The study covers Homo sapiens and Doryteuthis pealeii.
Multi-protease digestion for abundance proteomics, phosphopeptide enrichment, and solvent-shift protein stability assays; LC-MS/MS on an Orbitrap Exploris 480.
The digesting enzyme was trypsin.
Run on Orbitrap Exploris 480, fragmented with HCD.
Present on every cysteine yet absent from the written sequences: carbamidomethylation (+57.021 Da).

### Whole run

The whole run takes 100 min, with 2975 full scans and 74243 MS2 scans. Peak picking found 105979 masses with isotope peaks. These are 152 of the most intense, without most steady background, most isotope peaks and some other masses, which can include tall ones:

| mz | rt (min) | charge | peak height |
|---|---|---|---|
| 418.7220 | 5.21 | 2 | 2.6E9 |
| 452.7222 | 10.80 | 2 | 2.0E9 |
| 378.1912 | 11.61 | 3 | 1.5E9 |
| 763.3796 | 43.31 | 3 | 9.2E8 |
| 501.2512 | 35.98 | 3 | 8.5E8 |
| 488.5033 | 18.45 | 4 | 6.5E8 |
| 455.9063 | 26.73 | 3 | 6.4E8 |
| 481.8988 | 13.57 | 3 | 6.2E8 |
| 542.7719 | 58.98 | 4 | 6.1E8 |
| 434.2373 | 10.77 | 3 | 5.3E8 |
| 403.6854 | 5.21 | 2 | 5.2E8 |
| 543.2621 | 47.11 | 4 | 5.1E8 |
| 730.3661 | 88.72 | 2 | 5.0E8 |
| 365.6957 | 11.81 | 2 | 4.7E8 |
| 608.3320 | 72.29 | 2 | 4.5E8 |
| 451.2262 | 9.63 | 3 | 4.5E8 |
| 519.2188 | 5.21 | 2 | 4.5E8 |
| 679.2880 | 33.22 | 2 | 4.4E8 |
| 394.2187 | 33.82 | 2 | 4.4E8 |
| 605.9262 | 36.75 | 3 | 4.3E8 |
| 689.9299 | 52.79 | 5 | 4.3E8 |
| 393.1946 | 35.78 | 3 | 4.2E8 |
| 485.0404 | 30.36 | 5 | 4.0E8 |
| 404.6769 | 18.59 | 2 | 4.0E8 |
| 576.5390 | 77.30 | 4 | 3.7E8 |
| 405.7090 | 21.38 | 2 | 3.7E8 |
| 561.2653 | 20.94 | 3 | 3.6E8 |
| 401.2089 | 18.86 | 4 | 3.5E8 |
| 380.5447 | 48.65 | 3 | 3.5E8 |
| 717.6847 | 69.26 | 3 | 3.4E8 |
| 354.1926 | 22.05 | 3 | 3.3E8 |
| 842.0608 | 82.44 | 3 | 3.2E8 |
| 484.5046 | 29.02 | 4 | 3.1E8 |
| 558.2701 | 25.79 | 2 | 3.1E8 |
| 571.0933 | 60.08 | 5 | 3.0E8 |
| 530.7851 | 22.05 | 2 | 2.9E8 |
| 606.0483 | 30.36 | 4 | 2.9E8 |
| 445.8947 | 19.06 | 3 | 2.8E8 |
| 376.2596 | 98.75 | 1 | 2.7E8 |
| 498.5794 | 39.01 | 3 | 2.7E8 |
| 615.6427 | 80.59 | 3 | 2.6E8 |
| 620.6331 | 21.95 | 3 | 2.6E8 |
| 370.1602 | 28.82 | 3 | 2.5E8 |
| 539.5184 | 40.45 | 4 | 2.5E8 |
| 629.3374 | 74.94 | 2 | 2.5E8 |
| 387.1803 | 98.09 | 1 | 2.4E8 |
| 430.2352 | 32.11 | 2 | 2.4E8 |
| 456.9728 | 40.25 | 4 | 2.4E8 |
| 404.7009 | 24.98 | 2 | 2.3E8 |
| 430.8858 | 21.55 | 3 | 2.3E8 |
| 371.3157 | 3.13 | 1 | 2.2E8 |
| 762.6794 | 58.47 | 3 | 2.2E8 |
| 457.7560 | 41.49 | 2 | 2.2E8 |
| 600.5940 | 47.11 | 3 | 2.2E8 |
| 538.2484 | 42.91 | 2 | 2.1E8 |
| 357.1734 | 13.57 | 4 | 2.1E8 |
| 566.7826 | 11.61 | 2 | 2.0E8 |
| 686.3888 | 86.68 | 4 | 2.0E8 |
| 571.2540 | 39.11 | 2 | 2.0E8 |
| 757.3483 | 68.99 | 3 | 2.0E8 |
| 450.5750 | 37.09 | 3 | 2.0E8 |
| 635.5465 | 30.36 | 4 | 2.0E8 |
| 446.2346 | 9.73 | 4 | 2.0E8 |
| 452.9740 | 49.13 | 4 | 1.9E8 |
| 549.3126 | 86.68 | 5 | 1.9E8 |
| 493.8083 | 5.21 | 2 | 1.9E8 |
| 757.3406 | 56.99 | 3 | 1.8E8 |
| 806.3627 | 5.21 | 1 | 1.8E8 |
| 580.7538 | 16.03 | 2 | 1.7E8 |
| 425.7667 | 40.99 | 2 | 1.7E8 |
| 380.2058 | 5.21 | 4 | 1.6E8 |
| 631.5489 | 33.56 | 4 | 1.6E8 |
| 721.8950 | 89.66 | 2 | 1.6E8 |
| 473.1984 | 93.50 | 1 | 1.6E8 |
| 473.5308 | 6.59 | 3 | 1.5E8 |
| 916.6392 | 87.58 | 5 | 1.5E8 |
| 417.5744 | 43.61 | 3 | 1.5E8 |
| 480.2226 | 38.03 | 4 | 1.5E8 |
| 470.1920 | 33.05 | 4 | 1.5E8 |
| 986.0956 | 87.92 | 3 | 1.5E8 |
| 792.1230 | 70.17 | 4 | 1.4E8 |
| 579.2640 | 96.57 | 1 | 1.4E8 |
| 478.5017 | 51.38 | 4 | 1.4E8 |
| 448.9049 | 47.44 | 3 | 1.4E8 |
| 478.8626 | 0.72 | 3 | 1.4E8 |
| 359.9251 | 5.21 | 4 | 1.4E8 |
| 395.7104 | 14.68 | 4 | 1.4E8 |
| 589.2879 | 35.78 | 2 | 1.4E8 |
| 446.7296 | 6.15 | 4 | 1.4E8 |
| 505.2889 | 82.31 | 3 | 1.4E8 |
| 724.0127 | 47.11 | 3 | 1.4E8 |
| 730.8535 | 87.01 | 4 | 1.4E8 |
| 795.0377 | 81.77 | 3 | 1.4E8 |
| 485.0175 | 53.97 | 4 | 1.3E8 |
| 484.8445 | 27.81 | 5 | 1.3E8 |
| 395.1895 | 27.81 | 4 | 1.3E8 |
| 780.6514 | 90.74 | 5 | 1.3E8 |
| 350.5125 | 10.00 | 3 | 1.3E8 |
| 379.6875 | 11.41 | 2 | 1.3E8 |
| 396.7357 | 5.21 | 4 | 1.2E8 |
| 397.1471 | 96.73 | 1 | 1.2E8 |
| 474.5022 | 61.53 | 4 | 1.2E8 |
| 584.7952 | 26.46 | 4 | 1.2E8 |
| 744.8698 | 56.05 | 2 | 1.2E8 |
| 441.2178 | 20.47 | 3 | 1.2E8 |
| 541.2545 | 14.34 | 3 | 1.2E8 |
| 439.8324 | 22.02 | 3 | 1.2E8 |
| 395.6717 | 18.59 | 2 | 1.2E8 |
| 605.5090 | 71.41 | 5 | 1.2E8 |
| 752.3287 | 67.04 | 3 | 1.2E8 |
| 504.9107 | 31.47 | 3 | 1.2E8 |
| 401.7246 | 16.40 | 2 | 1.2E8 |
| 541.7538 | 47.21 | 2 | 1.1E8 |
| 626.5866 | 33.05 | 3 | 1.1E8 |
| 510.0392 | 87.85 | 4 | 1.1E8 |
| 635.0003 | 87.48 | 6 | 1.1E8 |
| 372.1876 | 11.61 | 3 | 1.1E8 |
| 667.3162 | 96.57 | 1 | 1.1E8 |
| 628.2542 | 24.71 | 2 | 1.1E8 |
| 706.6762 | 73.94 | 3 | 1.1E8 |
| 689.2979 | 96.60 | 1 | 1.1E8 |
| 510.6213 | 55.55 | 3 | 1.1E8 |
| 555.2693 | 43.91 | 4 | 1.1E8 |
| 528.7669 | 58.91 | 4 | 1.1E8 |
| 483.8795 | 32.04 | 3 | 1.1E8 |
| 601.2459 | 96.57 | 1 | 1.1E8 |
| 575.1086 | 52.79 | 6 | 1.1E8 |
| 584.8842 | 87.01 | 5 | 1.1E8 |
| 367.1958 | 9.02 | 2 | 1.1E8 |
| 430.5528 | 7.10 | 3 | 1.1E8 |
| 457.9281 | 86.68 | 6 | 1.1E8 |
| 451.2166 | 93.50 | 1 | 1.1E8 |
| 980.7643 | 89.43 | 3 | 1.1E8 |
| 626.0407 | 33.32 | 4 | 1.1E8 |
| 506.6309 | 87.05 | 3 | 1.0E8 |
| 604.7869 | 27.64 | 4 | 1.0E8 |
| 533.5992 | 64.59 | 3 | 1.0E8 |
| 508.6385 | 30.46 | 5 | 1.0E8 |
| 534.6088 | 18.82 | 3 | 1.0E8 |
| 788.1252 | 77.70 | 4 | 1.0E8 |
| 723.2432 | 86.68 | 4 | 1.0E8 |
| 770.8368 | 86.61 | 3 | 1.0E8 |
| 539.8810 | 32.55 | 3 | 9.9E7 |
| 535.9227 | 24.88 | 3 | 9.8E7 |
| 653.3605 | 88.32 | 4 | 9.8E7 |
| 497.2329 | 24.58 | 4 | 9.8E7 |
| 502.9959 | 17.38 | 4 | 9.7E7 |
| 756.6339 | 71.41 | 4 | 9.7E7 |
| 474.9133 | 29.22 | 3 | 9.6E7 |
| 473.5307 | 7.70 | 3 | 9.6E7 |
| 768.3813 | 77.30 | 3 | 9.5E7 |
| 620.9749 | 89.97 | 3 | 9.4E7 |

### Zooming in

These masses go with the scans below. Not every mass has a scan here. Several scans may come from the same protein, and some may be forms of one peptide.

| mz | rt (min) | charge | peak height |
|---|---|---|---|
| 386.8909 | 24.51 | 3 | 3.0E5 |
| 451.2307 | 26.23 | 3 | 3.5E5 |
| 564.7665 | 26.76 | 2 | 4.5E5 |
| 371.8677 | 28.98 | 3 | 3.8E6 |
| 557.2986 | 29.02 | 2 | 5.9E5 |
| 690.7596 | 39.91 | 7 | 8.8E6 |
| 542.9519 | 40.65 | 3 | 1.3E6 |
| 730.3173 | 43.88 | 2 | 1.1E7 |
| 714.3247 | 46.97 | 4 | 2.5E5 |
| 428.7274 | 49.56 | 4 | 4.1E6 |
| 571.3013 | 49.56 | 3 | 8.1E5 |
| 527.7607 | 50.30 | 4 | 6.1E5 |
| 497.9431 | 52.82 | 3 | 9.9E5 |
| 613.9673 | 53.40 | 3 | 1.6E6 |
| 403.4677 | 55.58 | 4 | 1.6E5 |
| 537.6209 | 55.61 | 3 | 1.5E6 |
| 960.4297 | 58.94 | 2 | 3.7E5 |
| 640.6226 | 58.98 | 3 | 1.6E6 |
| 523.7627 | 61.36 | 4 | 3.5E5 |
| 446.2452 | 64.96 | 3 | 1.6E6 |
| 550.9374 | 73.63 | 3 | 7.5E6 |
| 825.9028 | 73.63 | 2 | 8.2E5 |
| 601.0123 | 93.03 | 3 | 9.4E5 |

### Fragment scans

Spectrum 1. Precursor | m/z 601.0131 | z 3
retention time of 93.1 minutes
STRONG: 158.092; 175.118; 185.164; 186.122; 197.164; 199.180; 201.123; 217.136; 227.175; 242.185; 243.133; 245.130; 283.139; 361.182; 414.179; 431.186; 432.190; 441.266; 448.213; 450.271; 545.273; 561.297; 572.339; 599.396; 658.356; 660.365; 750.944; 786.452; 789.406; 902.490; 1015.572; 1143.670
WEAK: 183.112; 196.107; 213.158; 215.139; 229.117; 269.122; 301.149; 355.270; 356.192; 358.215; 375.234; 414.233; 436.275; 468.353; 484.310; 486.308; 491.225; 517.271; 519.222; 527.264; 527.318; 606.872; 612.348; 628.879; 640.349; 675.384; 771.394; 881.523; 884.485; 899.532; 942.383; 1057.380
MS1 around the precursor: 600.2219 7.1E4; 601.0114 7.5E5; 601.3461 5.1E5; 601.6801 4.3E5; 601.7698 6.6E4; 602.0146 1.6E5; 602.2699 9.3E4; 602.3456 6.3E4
Best match: NGLKLM[Oxidation]LLLEVISGER
Match probability: 99%
Other candidates: nothing close
Labelled peaks: y1-NH3 158.092 | y1 175.118 | internal-IS-H2O 183.112 | internal-VI-CO 185.164 | internal-LL-CO 199.180 | internal-IS 201.123 | internal-VI 213.158 | internal-LE-CO 215.139 | internal-LL 227.175 | internal-EV 229.117 | internal-LK 242.185 | internal-LE 243.133 | internal-LKL 355.270 | y3 361.182 | y4-NH3 431.186 | b8-H2O^2 441.266 | y4 448.213 | b8^2 450.271 | y5 561.297 | b11-NH3^2 612.348 | y6 660.365 | y7-H2O 771.394 | b7 786.452 | y7 789.406 | b8-H2O 881.523 | y8-H2O 884.485 | b8 899.532 | y8 902.490 | y9 1015.572

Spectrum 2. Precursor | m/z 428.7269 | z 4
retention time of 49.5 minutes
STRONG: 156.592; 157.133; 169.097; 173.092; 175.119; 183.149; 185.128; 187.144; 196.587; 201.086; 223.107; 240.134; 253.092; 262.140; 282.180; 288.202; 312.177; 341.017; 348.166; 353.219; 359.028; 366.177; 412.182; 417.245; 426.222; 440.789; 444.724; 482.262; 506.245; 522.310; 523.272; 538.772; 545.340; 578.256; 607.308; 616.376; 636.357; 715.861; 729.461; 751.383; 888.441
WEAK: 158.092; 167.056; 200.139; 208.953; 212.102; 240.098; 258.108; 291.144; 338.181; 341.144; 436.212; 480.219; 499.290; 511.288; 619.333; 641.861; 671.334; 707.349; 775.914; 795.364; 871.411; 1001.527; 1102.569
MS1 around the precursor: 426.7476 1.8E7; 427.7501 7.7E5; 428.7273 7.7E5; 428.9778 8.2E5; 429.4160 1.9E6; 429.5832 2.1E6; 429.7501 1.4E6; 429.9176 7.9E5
Best match: PAIAEQTIHDLPNHR
Match probability: 99%
Other candidates: nothing close
Labelled peaks: y2^2 156.592 | internal-AI-CO 157.133 | y1-NH3 158.092 | b2 169.097 | internal-AE-CO 173.092 | y1 175.119 | internal-AI 185.128 | internal-AE 201.086 | internal-PN 212.102 | internal-EQ-H2O 240.098 | internal-HD 253.092 | internal-EQ 258.108 | y4^2 262.140 | b3 282.180 | y2 312.177 | b4 353.219 | internal-IHD 366.177 | y3 426.222 | y7-NH3^2 436.212 | y7^2 444.724 | b5 482.262 | y4-NH3 506.245 | y4 523.272 | b10^2 538.772 | y10-NH3^2 607.308 | y5-NH3 619.333 | y5 636.357 | y11-H2O^2 671.334 | y12-NH3^2 707.349 | y12^2 715.861 | y6 751.383 | y7-NH3 871.411 | y7 888.441 | y8 1001.527 | y9 1102.569

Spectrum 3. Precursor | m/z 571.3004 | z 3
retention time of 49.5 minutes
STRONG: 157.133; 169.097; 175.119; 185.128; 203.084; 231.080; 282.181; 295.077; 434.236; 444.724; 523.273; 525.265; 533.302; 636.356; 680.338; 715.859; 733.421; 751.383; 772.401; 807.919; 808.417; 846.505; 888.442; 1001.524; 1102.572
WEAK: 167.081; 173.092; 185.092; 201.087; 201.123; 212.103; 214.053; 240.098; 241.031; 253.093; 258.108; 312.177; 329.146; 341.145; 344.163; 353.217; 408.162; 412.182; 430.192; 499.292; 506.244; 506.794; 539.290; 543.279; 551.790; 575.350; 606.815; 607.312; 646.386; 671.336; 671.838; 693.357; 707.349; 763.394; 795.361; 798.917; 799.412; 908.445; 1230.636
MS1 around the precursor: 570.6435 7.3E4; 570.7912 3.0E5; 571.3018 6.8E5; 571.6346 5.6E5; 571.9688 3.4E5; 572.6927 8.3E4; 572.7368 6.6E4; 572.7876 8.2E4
Same neutral mass as scan 2, at another charge and at about the same time. Recurring here: that scan's y4, y5, y6, y7, y7^2, y8, y9 and y12^2.
Best match: PAIAEQTIHDLPNHR
Match probability: 99%
Other candidates: nothing close
Labelled peaks: internal-AI-CO 157.133 | b2 169.097 | internal-AE-CO 173.092 | y1 175.119 | internal-AI 185.128 | internal-AE 201.087 | internal-PN 212.103 | internal-EQ-H2O 240.098 | internal-HD 253.093 | internal-EQ 258.108 | b3 282.181 | y2 312.177 | internal-AEQ 329.146 | b4 353.217 | internal-AEQT 430.192 | y7^2 444.724 | y4-NH3 506.244 | y4 523.273 | y9-NH3^2 543.279 | y9^2 551.790 | y10-H2O^2 606.815 | y10-NH3^2 607.312 | y5 636.356 | y11-H2O^2 671.336 | y11-H2O^2 13C 671.838 | y11^2 680.338 | b7-H2O 693.357 | y12-NH3^2 707.349 | y12^2 715.859 | y6 751.383 | y13-H2O^2 763.394 | y13^2 772.401 | y14-H2O^2 798.917 | y14-NH3^2 799.412 | y14^2 807.919 | y14^2 13C 808.417 | y7 888.442 | y8 1001.524 | y9 1102.572 | y10 1230.636

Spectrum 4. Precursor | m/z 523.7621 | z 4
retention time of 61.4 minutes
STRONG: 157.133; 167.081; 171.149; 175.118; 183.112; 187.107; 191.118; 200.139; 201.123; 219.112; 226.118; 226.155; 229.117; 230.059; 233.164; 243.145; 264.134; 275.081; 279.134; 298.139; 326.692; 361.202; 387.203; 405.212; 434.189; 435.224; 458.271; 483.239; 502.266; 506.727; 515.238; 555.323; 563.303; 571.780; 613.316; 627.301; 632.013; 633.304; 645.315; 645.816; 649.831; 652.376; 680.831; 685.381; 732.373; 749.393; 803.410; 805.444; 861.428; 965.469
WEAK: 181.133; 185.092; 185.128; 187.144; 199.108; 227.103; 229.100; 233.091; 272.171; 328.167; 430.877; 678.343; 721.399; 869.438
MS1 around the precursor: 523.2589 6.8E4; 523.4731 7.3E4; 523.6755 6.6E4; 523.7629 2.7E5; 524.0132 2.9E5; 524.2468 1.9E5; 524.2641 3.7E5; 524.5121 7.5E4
Best match: KFEPMVAFICNKPAM[Oxidation]HR
Match probability: 98%
Other candidates: nothing close
Labelled peaks: y1 175.118 | internal-PMV 328.167 | b3-H2O 387.203 | b3 405.212 | y7^2 435.224 | y8-CH4SO^2 483.239 | b4 502.266 | y8-NH3^2 506.727 | y8^2 515.238 | y5-CH4SO 563.303 | y9^2 571.780 | y10-CH4SO^2 613.316 | y5 627.301 | b5 633.304 | y10^2 645.315 | y10^2 13C 645.816 | y11^2 680.831 | b6 732.373 | b7 803.410 | y7-CH4SO 805.444 | y7 869.438 | y8-CH4SO 965.469

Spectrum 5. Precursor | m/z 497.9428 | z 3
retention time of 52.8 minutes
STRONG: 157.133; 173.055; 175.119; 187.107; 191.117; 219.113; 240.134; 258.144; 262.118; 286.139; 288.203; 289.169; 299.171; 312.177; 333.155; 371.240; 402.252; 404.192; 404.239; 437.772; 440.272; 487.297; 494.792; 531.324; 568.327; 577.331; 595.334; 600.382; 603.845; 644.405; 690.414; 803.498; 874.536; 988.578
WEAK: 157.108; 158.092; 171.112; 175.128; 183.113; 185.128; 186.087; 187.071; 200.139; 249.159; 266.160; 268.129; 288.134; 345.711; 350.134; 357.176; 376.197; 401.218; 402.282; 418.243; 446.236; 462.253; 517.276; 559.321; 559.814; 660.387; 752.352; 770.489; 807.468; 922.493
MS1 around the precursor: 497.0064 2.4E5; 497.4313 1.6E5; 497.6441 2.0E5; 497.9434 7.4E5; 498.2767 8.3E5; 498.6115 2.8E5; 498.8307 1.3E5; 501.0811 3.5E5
Best match: DGLAFNALIHKHR
Match probability: 99%
Other candidates: nothing close
Labelled peaks: y1-H2O 157.108 | internal-LA-CO 157.133 | y1-NH3 158.092 | internal-GL 171.112 | b2 173.055 | y1 175.119 | internal-LA 185.128 | internal-NA 186.087 | internal-AF-CO 191.117 | internal-AF 219.113 | a3 258.144 | internal-FN 262.118 | internal-HK 266.160 | b3-H2O 268.129 | b3 286.139 | y4^2 289.169 | internal-NAL 299.171 | y2 312.177 | internal-AFN 333.155 | y5^2 345.711 | b4 357.176 | y6^2 402.252 | internal-AFNA 404.192 | y7^2 437.772 | y3 440.272 | internal-LAFN 446.236 | y8^2 494.792 | y4-H2O 559.321 | y9-NH3^2 559.814 | y9^2 568.327 | y4 577.331 | y10-NH3^2 595.334 | y10^2 603.845 | y11^2 660.387 | y5 690.414 | y6 803.498 | y7 874.536 | y8 988.578

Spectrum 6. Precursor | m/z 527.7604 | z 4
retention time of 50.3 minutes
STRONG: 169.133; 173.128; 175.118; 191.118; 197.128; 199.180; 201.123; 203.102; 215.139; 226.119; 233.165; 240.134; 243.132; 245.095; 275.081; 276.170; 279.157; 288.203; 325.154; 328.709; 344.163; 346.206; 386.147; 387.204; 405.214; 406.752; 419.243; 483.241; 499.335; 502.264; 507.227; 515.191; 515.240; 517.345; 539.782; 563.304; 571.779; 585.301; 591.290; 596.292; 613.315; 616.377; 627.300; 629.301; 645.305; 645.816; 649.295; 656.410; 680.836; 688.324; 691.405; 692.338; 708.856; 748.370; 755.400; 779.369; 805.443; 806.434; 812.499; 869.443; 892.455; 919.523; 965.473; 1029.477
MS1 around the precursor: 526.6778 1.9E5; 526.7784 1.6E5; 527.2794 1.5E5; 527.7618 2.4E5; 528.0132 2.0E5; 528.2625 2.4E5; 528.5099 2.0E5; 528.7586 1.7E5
Compared with scan 4, the neutral mass is about 15.99 Da heavier. Recurring here: that scan's b4, y1, y5, y7, y8^2, y9^2, y10^2 and y11^2. Moved by the same mass: that scan's b5 to 649.295, b6 to 748.370.
Best match: KFEPM[Oxidation]VAFICNKPAM[Oxidation]HR
Match probability: 98%
Other candidates: nothing close
Labelled peaks: y1 175.118 | b2 276.170 | b5^2 325.154 | internal-PM[Oxidation]V 344.163 | b3-H2O 387.204 | b3 405.214 | y8-CH4SO^2 483.241 | b4 502.264 | y8^2 515.240 | y9-CH4SO^2 539.782 | y5-CH4SO 563.304 | y9^2 571.779 | b5-CH4SO 585.301 | y10-CH4SO^2 613.315 | y5 627.300 | y10^2 645.305 | b5 649.295 | y11^2 680.836 | b6 748.370 | y6 755.400 | y7-CH4SO 805.443 | y7 869.443 | y8-CH4SO 965.473 | y8 1029.477

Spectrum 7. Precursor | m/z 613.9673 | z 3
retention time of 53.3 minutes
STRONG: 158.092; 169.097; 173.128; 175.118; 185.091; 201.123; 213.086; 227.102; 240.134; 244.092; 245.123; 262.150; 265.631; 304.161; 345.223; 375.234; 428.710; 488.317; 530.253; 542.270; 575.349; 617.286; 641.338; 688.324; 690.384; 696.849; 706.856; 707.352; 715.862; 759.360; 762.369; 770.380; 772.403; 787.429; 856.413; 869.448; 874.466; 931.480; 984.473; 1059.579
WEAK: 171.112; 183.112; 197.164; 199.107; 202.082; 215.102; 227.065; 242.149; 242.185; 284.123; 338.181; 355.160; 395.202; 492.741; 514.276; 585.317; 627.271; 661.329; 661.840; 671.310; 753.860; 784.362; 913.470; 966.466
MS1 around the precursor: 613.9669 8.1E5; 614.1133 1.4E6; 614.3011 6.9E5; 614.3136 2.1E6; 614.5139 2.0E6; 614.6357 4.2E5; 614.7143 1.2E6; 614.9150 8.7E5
Best match: VTHGFVEVDPAASPEER
Match probability: 99%
Other candidates: nothing close
Labelled peaks: y1-NH3 158.092 | internal-PA 169.097 | a2 173.128 | y1 175.118 | b2-H2O 183.112 | internal-SP 185.091 | internal-PE-CO 199.107 | b2 201.123 | internal-DP 213.086 | internal-VD 215.102 | internal-PE 227.102 | internal-PAA 240.134 | y4^2 265.631 | internal-DPA 284.123 | y2 304.161 | b3 338.181 | internal-DPAA 355.160 | b4 395.202 | y8^2 428.710 | b9^2 492.741 | a5 514.276 | y4 530.253 | b5 542.270 | y5 617.286 | b6 641.338 | y6 688.324 | y7 759.360 | b7 770.380 | y8 856.413 | b8 869.448 | b9-H2O 966.466 | b9 984.473

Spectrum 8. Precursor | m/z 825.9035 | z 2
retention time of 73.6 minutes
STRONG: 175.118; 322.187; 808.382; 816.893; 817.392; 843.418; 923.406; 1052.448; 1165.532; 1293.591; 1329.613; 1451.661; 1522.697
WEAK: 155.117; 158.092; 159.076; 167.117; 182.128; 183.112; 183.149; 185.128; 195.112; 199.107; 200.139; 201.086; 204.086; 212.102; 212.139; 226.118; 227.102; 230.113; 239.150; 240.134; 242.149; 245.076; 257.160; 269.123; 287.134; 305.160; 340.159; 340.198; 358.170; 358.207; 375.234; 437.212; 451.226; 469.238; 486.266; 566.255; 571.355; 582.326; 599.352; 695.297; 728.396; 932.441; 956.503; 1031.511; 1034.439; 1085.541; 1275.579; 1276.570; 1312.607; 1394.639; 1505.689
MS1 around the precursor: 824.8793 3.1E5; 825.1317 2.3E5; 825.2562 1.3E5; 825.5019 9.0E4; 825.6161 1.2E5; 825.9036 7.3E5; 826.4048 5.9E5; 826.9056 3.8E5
Best match: KAGTQIEN[Deamidated]IEEDFR
Match probability: 99%
Other candidates: nothing close
Labelled peaks: y1-NH3 158.092 | internal-GT 159.076 | y1 175.118 | b2-H2O 182.128 | b2-NH3 183.112 | b2 200.139 | internal-TQ-H2O 212.102 | internal-TQ 230.113 | b3-H2O 239.150 | b3-NH3 240.134 | internal-QI 242.149 | internal-EN[Deamidated] 245.076 | b3 257.160 | internal-GTQ-H2O 269.123 | internal-GTQ 287.134 | y2-NH3 305.160 | y2 322.187 | b4-H2O 340.198 | internal-AGTQ 358.170 | b4 358.207 | y3 437.212 | b5-NH3 469.238 | b5 486.266 | y4 566.255 | a6 571.355 | b6-NH3 582.326 | b6 599.352 | y5 695.297 | b7 728.396 | y6 808.382 | prec-H2O^2 816.893 | prec-NH3^2 817.392 | b8 843.418 | y7 923.406 | b9 956.503 | y8-H2O 1034.439 | y8 1052.448 | b10 1085.541 | y9 1165.532 | y10-H2O 1275.579 | y10-NH3 1276.570 | y10 1293.591 | b12 1329.613 | y11 1394.639 | y12 1451.661 | y13 1522.697

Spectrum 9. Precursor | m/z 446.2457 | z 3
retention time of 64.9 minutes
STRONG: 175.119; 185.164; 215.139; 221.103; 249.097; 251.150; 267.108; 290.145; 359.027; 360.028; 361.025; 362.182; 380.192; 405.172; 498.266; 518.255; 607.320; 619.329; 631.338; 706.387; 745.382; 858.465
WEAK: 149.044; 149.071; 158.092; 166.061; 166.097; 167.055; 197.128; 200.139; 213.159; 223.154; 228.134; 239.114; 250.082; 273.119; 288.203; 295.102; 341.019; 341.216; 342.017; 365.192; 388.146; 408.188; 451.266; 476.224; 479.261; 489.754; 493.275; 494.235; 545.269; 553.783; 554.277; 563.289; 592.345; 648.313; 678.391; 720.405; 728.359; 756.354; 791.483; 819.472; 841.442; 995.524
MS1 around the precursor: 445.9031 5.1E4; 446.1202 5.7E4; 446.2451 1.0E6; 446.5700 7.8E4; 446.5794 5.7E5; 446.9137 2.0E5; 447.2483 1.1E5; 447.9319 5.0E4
Best match: VLEHLNLIDDR
Match probability: 99%
Other candidates: nothing close
Labelled peaks: y1-NH3 158.092 | y1 175.119 | a2 185.164 | internal-LN-CO 200.139 | b2 213.159 | internal-HL-CO 223.154 | internal-LN 228.134 | internal-EH-CO 239.114 | internal-EH-H2O 249.097 | internal-HL 251.150 | internal-EH 267.108 | y2-NH3 273.119 | y2 290.145 | internal-LNL 341.216 | internal-LEH-H2O 362.182 | internal-HLN 365.192 | internal-LEH 380.192 | y3-NH3 388.146 | y3 405.172 | a4 451.266 | b4 479.261 | y8-NH3^2 489.754 | internal-LEHL 493.275 | internal-EHLN 494.235 | y8^2 498.266 | y4 518.255 | y9-H2O^2 553.783 | y9-NH3^2 554.277 | b5 592.345 | y10^2 619.329 | y5 631.338 | a6 678.391 | b6 706.387 | y6-NH3 728.359 | y6 745.382 | b7 819.472 | y7-NH3 841.442 | y7 858.465 | y8 995.524

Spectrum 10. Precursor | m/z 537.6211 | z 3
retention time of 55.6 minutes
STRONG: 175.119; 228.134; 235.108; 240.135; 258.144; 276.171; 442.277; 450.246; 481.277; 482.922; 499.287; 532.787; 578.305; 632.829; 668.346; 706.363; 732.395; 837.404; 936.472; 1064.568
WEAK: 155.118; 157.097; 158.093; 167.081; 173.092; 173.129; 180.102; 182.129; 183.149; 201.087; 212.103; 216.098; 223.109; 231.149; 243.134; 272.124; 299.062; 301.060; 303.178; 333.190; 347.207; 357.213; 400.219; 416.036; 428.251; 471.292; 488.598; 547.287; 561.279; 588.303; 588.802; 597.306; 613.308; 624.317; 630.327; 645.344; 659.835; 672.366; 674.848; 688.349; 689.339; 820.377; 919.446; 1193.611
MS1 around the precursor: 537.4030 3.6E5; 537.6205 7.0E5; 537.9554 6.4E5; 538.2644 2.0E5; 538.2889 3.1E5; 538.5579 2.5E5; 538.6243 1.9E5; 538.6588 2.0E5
Best match: FKAAEKVMQQFQR
Match probability: 99%
Other candidates: nothing close
Labelled peaks: y1-NH3 158.093 | internal-AE-CO 173.092 | y1 175.119 | internal-AE 201.087 | internal-EK-H2O 240.135 | internal-EK 258.144 | internal-AAE 272.124 | b2 276.171 | y2 303.178 | b3 347.207 | internal-EKV 357.213 | internal-KAAE 400.219 | internal-AEKV 428.251 | y3 450.246 | y12^3 488.598 | y8^2 532.787 | b5 547.287 | y4-NH3 561.279 | y4 578.305 | y9-H2O^2 588.303 | y9^2 597.306 | y10-NH3^2 624.317 | y10^2 632.829 | y11-NH3^2 659.835 | y11^2 668.346 | y5-NH3 689.339 | y5 706.363 | y12^2 732.395 | y6-NH3 820.377 | y6 837.404 | y7-NH3 919.446 | y7 936.472 | y8 1064.568 | y9 1193.611

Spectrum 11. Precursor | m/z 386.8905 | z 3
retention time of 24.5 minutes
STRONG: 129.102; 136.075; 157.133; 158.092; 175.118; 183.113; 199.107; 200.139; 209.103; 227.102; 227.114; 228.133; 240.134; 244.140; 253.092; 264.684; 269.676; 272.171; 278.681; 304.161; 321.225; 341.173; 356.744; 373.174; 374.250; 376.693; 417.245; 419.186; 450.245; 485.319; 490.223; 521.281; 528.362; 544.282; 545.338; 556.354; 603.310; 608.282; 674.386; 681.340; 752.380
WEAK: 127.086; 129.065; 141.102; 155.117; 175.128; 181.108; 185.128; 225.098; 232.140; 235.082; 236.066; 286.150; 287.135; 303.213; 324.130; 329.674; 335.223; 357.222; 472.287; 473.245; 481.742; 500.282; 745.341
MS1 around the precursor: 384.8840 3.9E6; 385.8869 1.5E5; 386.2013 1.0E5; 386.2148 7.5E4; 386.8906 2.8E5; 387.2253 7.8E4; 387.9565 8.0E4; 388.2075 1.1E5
Best match: SRIKALADER
Match probability: 99%
Other candidates: nothing close
Labelled peaks: y1-NH3 158.092 | y1 175.118 | b2-NH3 227.114 | b2 244.140 | b5-H2O^2 269.676 | b5^2 278.681 | y2-H2O 286.150 | y2-NH3 287.135 | y2 304.161 | b6^2 335.223 | b3 357.222 | y3 419.186 | b4 485.319 | y4 490.223 | a5 528.362 | b5 556.354 | y5 603.310

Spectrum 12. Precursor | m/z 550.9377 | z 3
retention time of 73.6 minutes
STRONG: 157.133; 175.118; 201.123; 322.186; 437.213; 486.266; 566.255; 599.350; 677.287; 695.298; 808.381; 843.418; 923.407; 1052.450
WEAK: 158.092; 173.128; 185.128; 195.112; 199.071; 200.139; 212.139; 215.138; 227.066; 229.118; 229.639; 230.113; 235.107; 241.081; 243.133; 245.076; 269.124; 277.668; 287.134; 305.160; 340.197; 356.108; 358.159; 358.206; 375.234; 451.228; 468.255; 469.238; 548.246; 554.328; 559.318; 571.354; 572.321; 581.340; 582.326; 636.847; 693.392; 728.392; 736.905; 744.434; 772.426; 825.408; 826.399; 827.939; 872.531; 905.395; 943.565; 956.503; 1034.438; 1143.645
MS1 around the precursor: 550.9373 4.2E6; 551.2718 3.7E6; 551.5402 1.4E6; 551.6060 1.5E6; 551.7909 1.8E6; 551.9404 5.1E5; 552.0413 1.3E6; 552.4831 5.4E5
Same neutral mass as scan 8, at another charge and at about the same time. The peaks in common include scan 8's y1, y2, y3, y4, y5, y6, y7 and y8.
Best match: KAGTQIEN[Deamidated]IEEDFR
Match probability: 99%
Other candidates: nothing close
Labelled peaks: y1-NH3 158.092 | y1 175.118 | b2 200.139 | internal-N[Deamidated]I-CO 201.123 | internal-IE-CO 215.138 | internal-EN[Deamidated]-H2O 227.066 | internal-N[Deamidated]I 229.118 | internal-TQ 230.113 | internal-IE 243.133 | internal-EN[Deamidated] 245.076 | internal-GTQ-H2O 269.124 | internal-GTQ 287.134 | y2-NH3 305.160 | y2 322.186 | b4-H2O 340.197 | internal-IEN[Deamidated] 358.159 | b4 358.206 | y3 437.213 | b5-H2O 468.255 | b5-NH3 469.238 | b5 486.266 | y4-H2O 548.246 | y4 566.255 | a6 571.354 | b6-H2O 581.340 | b6-NH3 582.326 | b6 599.350 | y5-H2O 677.287 | y5 695.298 | b7 728.392 | y6 808.381 | b8-H2O 825.408 | b8-NH3 826.399 | b8 843.418 | y7-H2O 905.395 | y7 923.407 | b9 956.503 | y8-H2O 1034.438 | y8 1052.450

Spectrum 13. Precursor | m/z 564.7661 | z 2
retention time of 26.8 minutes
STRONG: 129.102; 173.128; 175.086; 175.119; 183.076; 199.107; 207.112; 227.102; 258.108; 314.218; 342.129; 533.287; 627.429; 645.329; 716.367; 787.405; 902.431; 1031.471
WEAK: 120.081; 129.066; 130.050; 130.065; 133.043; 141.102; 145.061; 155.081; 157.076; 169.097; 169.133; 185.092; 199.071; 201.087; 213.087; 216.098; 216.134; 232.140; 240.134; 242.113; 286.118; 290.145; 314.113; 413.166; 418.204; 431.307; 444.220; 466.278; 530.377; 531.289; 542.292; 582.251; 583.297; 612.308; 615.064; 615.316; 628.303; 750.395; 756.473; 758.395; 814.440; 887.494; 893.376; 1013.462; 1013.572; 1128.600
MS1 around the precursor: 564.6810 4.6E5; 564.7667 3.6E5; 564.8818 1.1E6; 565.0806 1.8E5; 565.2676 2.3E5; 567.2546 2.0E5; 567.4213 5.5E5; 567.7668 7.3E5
Best match: PEDAANIQDR
Match probability: 99%
Other candidates: nothing close
Labelled peaks: y1 175.119 | a2 199.107 | b2 227.102 | internal-DAA 258.108 | y2 290.145 | b3 342.129 | b4 413.166 | y3 418.204 | y4 531.289 | y5-NH3 628.303 | y5 645.329 | y6 716.367 | y7 787.405 | y8 902.431 | y9-H2O 1013.462 | y9 1031.471

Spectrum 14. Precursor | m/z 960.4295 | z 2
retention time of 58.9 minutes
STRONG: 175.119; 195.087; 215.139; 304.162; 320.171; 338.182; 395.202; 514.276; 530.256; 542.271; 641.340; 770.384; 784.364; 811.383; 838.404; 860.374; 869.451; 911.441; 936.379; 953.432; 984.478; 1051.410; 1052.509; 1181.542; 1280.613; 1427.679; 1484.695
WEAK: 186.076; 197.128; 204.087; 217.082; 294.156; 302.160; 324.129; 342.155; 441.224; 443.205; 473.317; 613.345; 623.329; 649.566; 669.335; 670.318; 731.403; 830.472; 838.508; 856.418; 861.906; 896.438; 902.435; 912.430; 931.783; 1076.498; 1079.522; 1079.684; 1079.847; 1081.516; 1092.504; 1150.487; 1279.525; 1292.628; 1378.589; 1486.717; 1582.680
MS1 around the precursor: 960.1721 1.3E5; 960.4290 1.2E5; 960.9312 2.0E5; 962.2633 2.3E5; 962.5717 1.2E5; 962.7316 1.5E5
Compared with scan 7, the neutral mass is about 79.96 Da heavier. Recurring here: that scan's b5, b6, b7, b8, b9, y1, y2 and y4. Moved by the same mass: scan 7's y8 to 936.379.
Best match: VTHGFVEVDPAAS[Phospho]PEER
Match probability: 99%
Other candidates: nothing close
Labelled peaks: y1 175.119 | internal-HG 195.087 | y2 304.162 | b3-H2O 320.171 | b3 338.182 | internal-HGF 342.155 | b4 395.202 | internal-HGFV 441.224 | internal-THGF 443.205 | a5 514.276 | y4 530.256 | b5 542.271 | a6 613.345 | b6-H2O 623.329 | b6 641.340 | y6-H3PO4 670.318 | b7 770.384 | y15-H3PO4^2 811.383 | y8-H3PO4 838.404 | y15^2 860.374 | y16-H3PO4^2 861.906 | b8 869.451 | prec-H3PO4^2 911.441 | y8 936.379 | y9-H3PO4 953.432 | b9 984.478 | y9 1051.410 | y10-H3PO4 1052.509 | y10 1150.487 | y11-H3PO4 1181.542 | y11 1279.525 | y12-H3PO4 1280.613 | b13-H3PO4 1292.628 | y12 1378.589 | y13-H3PO4 1427.679 | y14-H3PO4 1484.695 | y14 1582.680

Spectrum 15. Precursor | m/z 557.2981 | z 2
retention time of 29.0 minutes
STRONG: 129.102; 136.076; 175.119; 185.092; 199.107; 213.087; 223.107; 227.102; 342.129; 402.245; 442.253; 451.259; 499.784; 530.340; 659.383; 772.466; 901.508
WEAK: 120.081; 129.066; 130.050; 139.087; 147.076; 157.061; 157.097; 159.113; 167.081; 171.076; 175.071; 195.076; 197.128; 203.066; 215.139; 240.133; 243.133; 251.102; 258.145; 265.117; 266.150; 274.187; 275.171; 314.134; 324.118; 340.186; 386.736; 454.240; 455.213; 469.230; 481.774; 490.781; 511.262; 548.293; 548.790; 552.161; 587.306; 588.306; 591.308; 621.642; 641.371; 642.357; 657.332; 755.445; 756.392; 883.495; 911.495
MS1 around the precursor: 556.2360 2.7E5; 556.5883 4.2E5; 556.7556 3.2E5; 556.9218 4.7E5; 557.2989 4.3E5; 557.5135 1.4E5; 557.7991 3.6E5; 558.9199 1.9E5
Best match: DPEIEKQVR
Match probability: 99%
Other candidates: nothing close
Labelled peaks: y1 175.119 | a2 185.092 | b2-H2O 195.076 | internal-PE-CO 199.107 | b2 213.087 | internal-EI-CO 215.139 | internal-PE 227.102 | internal-EK-H2O 240.133 | internal-EI 243.133 | internal-EK 258.145 | y2 274.187 | a3 314.134 | b3-H2O 324.118 | internal-PEI 340.186 | b3 342.129 | y6^2 386.736 | y3 402.245 | y7-H2O^2 442.253 | y7^2 451.259 | b4 455.213 | internal-PEIE 469.230 | y8-H2O^2 490.781 | y8^2 499.784 | y4 530.340 | prec-H2O^2 548.293 | prec-NH3^2 548.790 | y5-H2O 641.371 | y5-NH3 642.357 | y5 659.383 | y6-NH3 755.445 | y6 772.466 | y7-H2O 883.495 | y7 901.508

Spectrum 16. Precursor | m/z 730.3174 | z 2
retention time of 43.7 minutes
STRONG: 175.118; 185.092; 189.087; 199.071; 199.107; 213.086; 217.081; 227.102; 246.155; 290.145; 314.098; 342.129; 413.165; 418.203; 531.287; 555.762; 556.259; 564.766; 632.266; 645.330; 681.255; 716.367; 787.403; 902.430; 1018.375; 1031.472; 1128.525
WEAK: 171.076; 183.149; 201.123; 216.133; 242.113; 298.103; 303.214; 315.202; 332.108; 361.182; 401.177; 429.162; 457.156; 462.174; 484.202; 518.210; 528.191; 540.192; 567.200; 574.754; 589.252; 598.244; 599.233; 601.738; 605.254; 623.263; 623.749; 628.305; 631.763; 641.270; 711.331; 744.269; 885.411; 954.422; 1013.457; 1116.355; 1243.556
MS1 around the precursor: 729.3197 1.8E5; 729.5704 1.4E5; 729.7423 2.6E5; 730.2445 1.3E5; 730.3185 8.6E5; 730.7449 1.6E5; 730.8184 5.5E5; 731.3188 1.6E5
Compared with scan 13, the neutral mass is about 331.10 Da heavier. The peaks in common include scan 13's y2, y3, y4, y5, y6, y7, y8 and y9. Moved by the same mass: scan 13's b4 to 744.269 (b7 here).
Best match: DTDPEDAANIQDR
Match probability: 99%
Other candidates: nothing close
Labelled peaks: y1 175.118 | internal-DP-CO 185.092 | a2 189.087 | b2-H2O 199.071 | internal-PE-CO 199.107 | internal-DP 213.086 | b2 217.081 | internal-PE 227.102 | y2 290.145 | b3-H2O 314.098 | b3 332.108 | internal-DPE 342.129 | y3-NH3 401.177 | internal-PEDA 413.165 | y3 418.203 | b4 429.162 | internal-DPED 457.156 | internal-PEDAA 484.202 | y4 531.287 | b5-H2O 540.192 | y10-H2O^2 555.762 | y10-NH3^2 556.259 | y10^2 564.766 | internal-PEDAAN 598.244 | y5-NH3 628.305 | y5 645.330 | y6 716.367 | b7 744.269 | y7 787.403 | y8-NH3 885.411 | y8 902.430 | y9-H2O 1013.457 | y9 1031.472 | y10 1128.525 | y11 1243.556

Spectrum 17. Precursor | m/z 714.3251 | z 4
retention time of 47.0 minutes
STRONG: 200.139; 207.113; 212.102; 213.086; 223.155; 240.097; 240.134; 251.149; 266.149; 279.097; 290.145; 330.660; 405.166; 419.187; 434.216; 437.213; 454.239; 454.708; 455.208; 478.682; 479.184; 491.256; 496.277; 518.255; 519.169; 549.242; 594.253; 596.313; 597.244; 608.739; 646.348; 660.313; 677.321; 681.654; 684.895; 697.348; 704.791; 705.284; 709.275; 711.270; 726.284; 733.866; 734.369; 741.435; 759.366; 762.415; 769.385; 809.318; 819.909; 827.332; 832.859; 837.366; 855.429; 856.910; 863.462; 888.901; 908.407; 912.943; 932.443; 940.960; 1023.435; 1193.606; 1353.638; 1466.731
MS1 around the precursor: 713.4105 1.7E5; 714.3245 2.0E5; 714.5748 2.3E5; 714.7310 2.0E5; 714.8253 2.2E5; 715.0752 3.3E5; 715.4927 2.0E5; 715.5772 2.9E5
Best match: HLDACETM[Oxidation]GNATAICSDKTGTLTTNR
Match probability: 99%
Other candidates: nothing close
Labelled peaks: a2 223.155 | b2 251.149 | b7-H2O^2 405.166 | b4 437.213 | b8-H2O^2 478.682 | b8-H2O^2 13C 479.184 | y4 491.256 | y9^2 496.277 | b5 597.244 | b11^2 608.739 | y12^2 677.321 | b6 726.284 | y13^2 733.866 | y13^2 13C 734.369 | y7 762.415 | y14^2 769.385 | b7-H2O 809.318 | y15^2 819.909 | b7 827.332 | y16^2 855.429 | y8 863.462 | y18-NH3^2 932.443 | y18^2 940.960 | y11 1193.606 | y12 1353.638 | y13 1466.731

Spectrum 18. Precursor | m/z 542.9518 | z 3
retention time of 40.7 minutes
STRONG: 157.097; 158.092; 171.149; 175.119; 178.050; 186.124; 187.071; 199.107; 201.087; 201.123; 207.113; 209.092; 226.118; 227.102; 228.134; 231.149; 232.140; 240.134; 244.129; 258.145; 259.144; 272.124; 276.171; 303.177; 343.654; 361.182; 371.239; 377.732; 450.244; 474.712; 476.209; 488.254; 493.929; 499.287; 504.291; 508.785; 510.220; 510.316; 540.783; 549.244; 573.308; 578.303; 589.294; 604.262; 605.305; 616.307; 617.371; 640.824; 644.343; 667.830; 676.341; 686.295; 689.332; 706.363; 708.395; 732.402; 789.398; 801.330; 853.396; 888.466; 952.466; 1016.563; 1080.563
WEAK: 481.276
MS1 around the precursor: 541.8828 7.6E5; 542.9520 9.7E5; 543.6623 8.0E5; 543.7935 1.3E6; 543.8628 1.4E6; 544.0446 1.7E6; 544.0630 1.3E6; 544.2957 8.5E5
Relative to scan 10, the neutral mass is about 15.99 Da heavier. The peaks in common include scan 10's b2, y1, y2, y3, y4 and y5. Shifted by that mass, divided by the ion's charge: scan 10's y6 to 853.396, y7 to 952.466, y8 to 1080.563, y8^2 to 540.783, y9^2 to 605.305.
Best match: FKAAEKVM[Oxidation]QQFQR
Match probability: 99%
Other candidates: nothing close
Labelled peaks: y1-NH3 158.092 | y1 175.119 | b2-NH3 259.144 | internal-AAE 272.124 | b2 276.171 | y2 303.177 | y3 450.244 | y12^3 493.929 | y8-CH4SO^2 508.785 | y8^2 540.783 | y9-CH4SO^2 573.308 | y4 578.303 | y9^2 605.305 | y10^2 640.824 | y11-CH4SO^2 644.343 | y11-NH3^2 667.830 | y11^2 676.341 | y5-NH3 689.332 | y5 706.363 | y6-CH4SO 789.398 | y6 853.396 | y7-CH4SO 888.466 | y7 952.466 | y8-CH4SO 1016.563 | y8 1080.563

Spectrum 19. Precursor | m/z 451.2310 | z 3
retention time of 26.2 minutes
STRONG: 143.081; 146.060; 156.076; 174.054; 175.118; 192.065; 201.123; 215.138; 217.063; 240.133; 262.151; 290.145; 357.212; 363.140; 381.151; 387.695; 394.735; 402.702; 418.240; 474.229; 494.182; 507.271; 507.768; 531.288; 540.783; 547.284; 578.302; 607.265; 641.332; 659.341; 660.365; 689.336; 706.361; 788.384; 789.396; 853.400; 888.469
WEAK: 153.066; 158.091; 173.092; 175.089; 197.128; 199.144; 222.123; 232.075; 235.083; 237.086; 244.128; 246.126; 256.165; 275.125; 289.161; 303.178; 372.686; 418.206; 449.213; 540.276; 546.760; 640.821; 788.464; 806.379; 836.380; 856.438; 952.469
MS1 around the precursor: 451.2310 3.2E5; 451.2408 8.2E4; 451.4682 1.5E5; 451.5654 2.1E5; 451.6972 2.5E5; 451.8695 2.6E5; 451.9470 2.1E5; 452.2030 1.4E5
Against scan 18, the neutral mass is about 275.16 Da lighter. The peaks in common include that scan's y1, y2, y4, y5, y6, y7, y8^2 and y10^2.
Best match: AAEKVM[Oxidation]QQFQR
Match probability: 99%
Other candidates: nothing close
Labelled peaks: b2 143.081 | y1-NH3 158.091 | y1 175.118 | a3 244.128 | y2 303.178 | internal-EKV 357.212 | b7^2 387.695 | y8^2 540.783 | y4 578.302 | y10^2 640.821 | y5-NH3 689.336 | y5 706.361 | y6-CH4SO 789.396 | y6-NH3 836.380 | y6 853.400 | y7-CH4SO 888.469 | y7 952.469

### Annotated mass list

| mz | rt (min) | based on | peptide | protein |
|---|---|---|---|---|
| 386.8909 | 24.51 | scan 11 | SRIKALADER | SPTB (or a close relative) |
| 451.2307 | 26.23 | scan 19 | AAEKVM[Oxidation]QQFQR | Amyloid-beta precursor-like protein (Q06BR2) |
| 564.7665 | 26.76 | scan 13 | PEDAANIQDR | Amyloid-beta precursor-like protein (Q06BR2) |
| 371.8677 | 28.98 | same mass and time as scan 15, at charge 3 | DPEIEKQVR | Amyloid-beta precursor-like protein (Q06BR2) |
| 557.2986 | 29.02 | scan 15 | DPEIEKQVR | Amyloid-beta precursor-like protein (Q06BR2) |
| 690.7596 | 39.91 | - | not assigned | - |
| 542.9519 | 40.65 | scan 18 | FKAAEKVM[Oxidation]QQFQR | Amyloid-beta precursor-like protein (Q06BR2) |
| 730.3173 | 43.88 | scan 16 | DTDPEDAANIQDR | Amyloid-beta precursor-like protein (Q06BR2) |
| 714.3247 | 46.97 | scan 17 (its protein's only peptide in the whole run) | HLDACETM[Oxidation]GNATAICSDKTGTLTTNR | ATP2B3 (or a close relative) (rests on one peptide) |
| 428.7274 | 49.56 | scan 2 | PAIAEQTIHDLPNHR | Amyloid-beta precursor-like protein (Q06BR2) |
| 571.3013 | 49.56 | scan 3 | PAIAEQTIHDLPNHR | Amyloid-beta precursor-like protein (Q06BR2) |
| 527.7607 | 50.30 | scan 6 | KFEPM[Oxidation]VAFICNKPAM[Oxidation]HR | Amyloid-beta precursor-like protein (Q06BR2) |
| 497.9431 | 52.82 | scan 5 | DGLAFNALIHKHR | SPTB |
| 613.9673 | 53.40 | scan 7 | VTHGFVEVDPAASPEER | Amyloid-beta precursor-like protein (Q06BR2) |
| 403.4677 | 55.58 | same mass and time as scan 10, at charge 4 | FKAAEKVMQQFQR | Amyloid-beta precursor-like protein (Q06BR2) |
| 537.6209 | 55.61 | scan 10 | FKAAEKVMQQFQR | Amyloid-beta precursor-like protein (Q06BR2) |
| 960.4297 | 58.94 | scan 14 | VTHGFVEVDPAAS[Phospho]PEER | Amyloid-beta precursor-like protein (Q06BR2) |
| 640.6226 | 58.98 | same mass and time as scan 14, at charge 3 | VTHGFVEVDPAAS[Phospho]PEER | Amyloid-beta precursor-like protein (Q06BR2) |
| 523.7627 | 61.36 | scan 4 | KFEPMVAFICNKPAM[Oxidation]HR | Amyloid-beta precursor-like protein (Q06BR2) |
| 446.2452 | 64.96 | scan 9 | VLEHLNLIDDR | Amyloid-beta precursor-like protein (Q06BR2) |
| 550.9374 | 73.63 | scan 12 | KAGTQIEN[Deamidated]IEEDFR | ACTN2 (or a close relative) |
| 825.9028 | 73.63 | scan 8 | KAGTQIEN[Deamidated]IEEDFR | ACTN2 (or a close relative) |
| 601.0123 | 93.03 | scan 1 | NGLKLM[Oxidation]LLLEVISGER | ACTN2 (or a close relative) |

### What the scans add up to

- Scans 1, 8 and 12: 2 peptides of Alpha-actinin-2 (ACTN2, P35609, Homo sapiens). These scans cover residues 54-83 of its 894 residues. Each could also come from a close relative.
- Scans 2, 3, 4, 6, 7, 9, 10, 13, 14, 15, 16, 18 and 19: 9 peptides of Amyloid-beta precursor-like protein (Q06BR2, Doryteuthis pealeii). These scans cover residues 29-45, 238-250, 371-394, 405-413, 497-511 and 573-589 of its 612 residues.
- Scans 5 and 11: 2 peptides of Spectrin beta chain, erythrocytic (SPTB, P11277, Homo sapiens). These scans cover residues 43-52 and 204-216 of its 2137 residues. 1 of the peptides could also come from a close relative.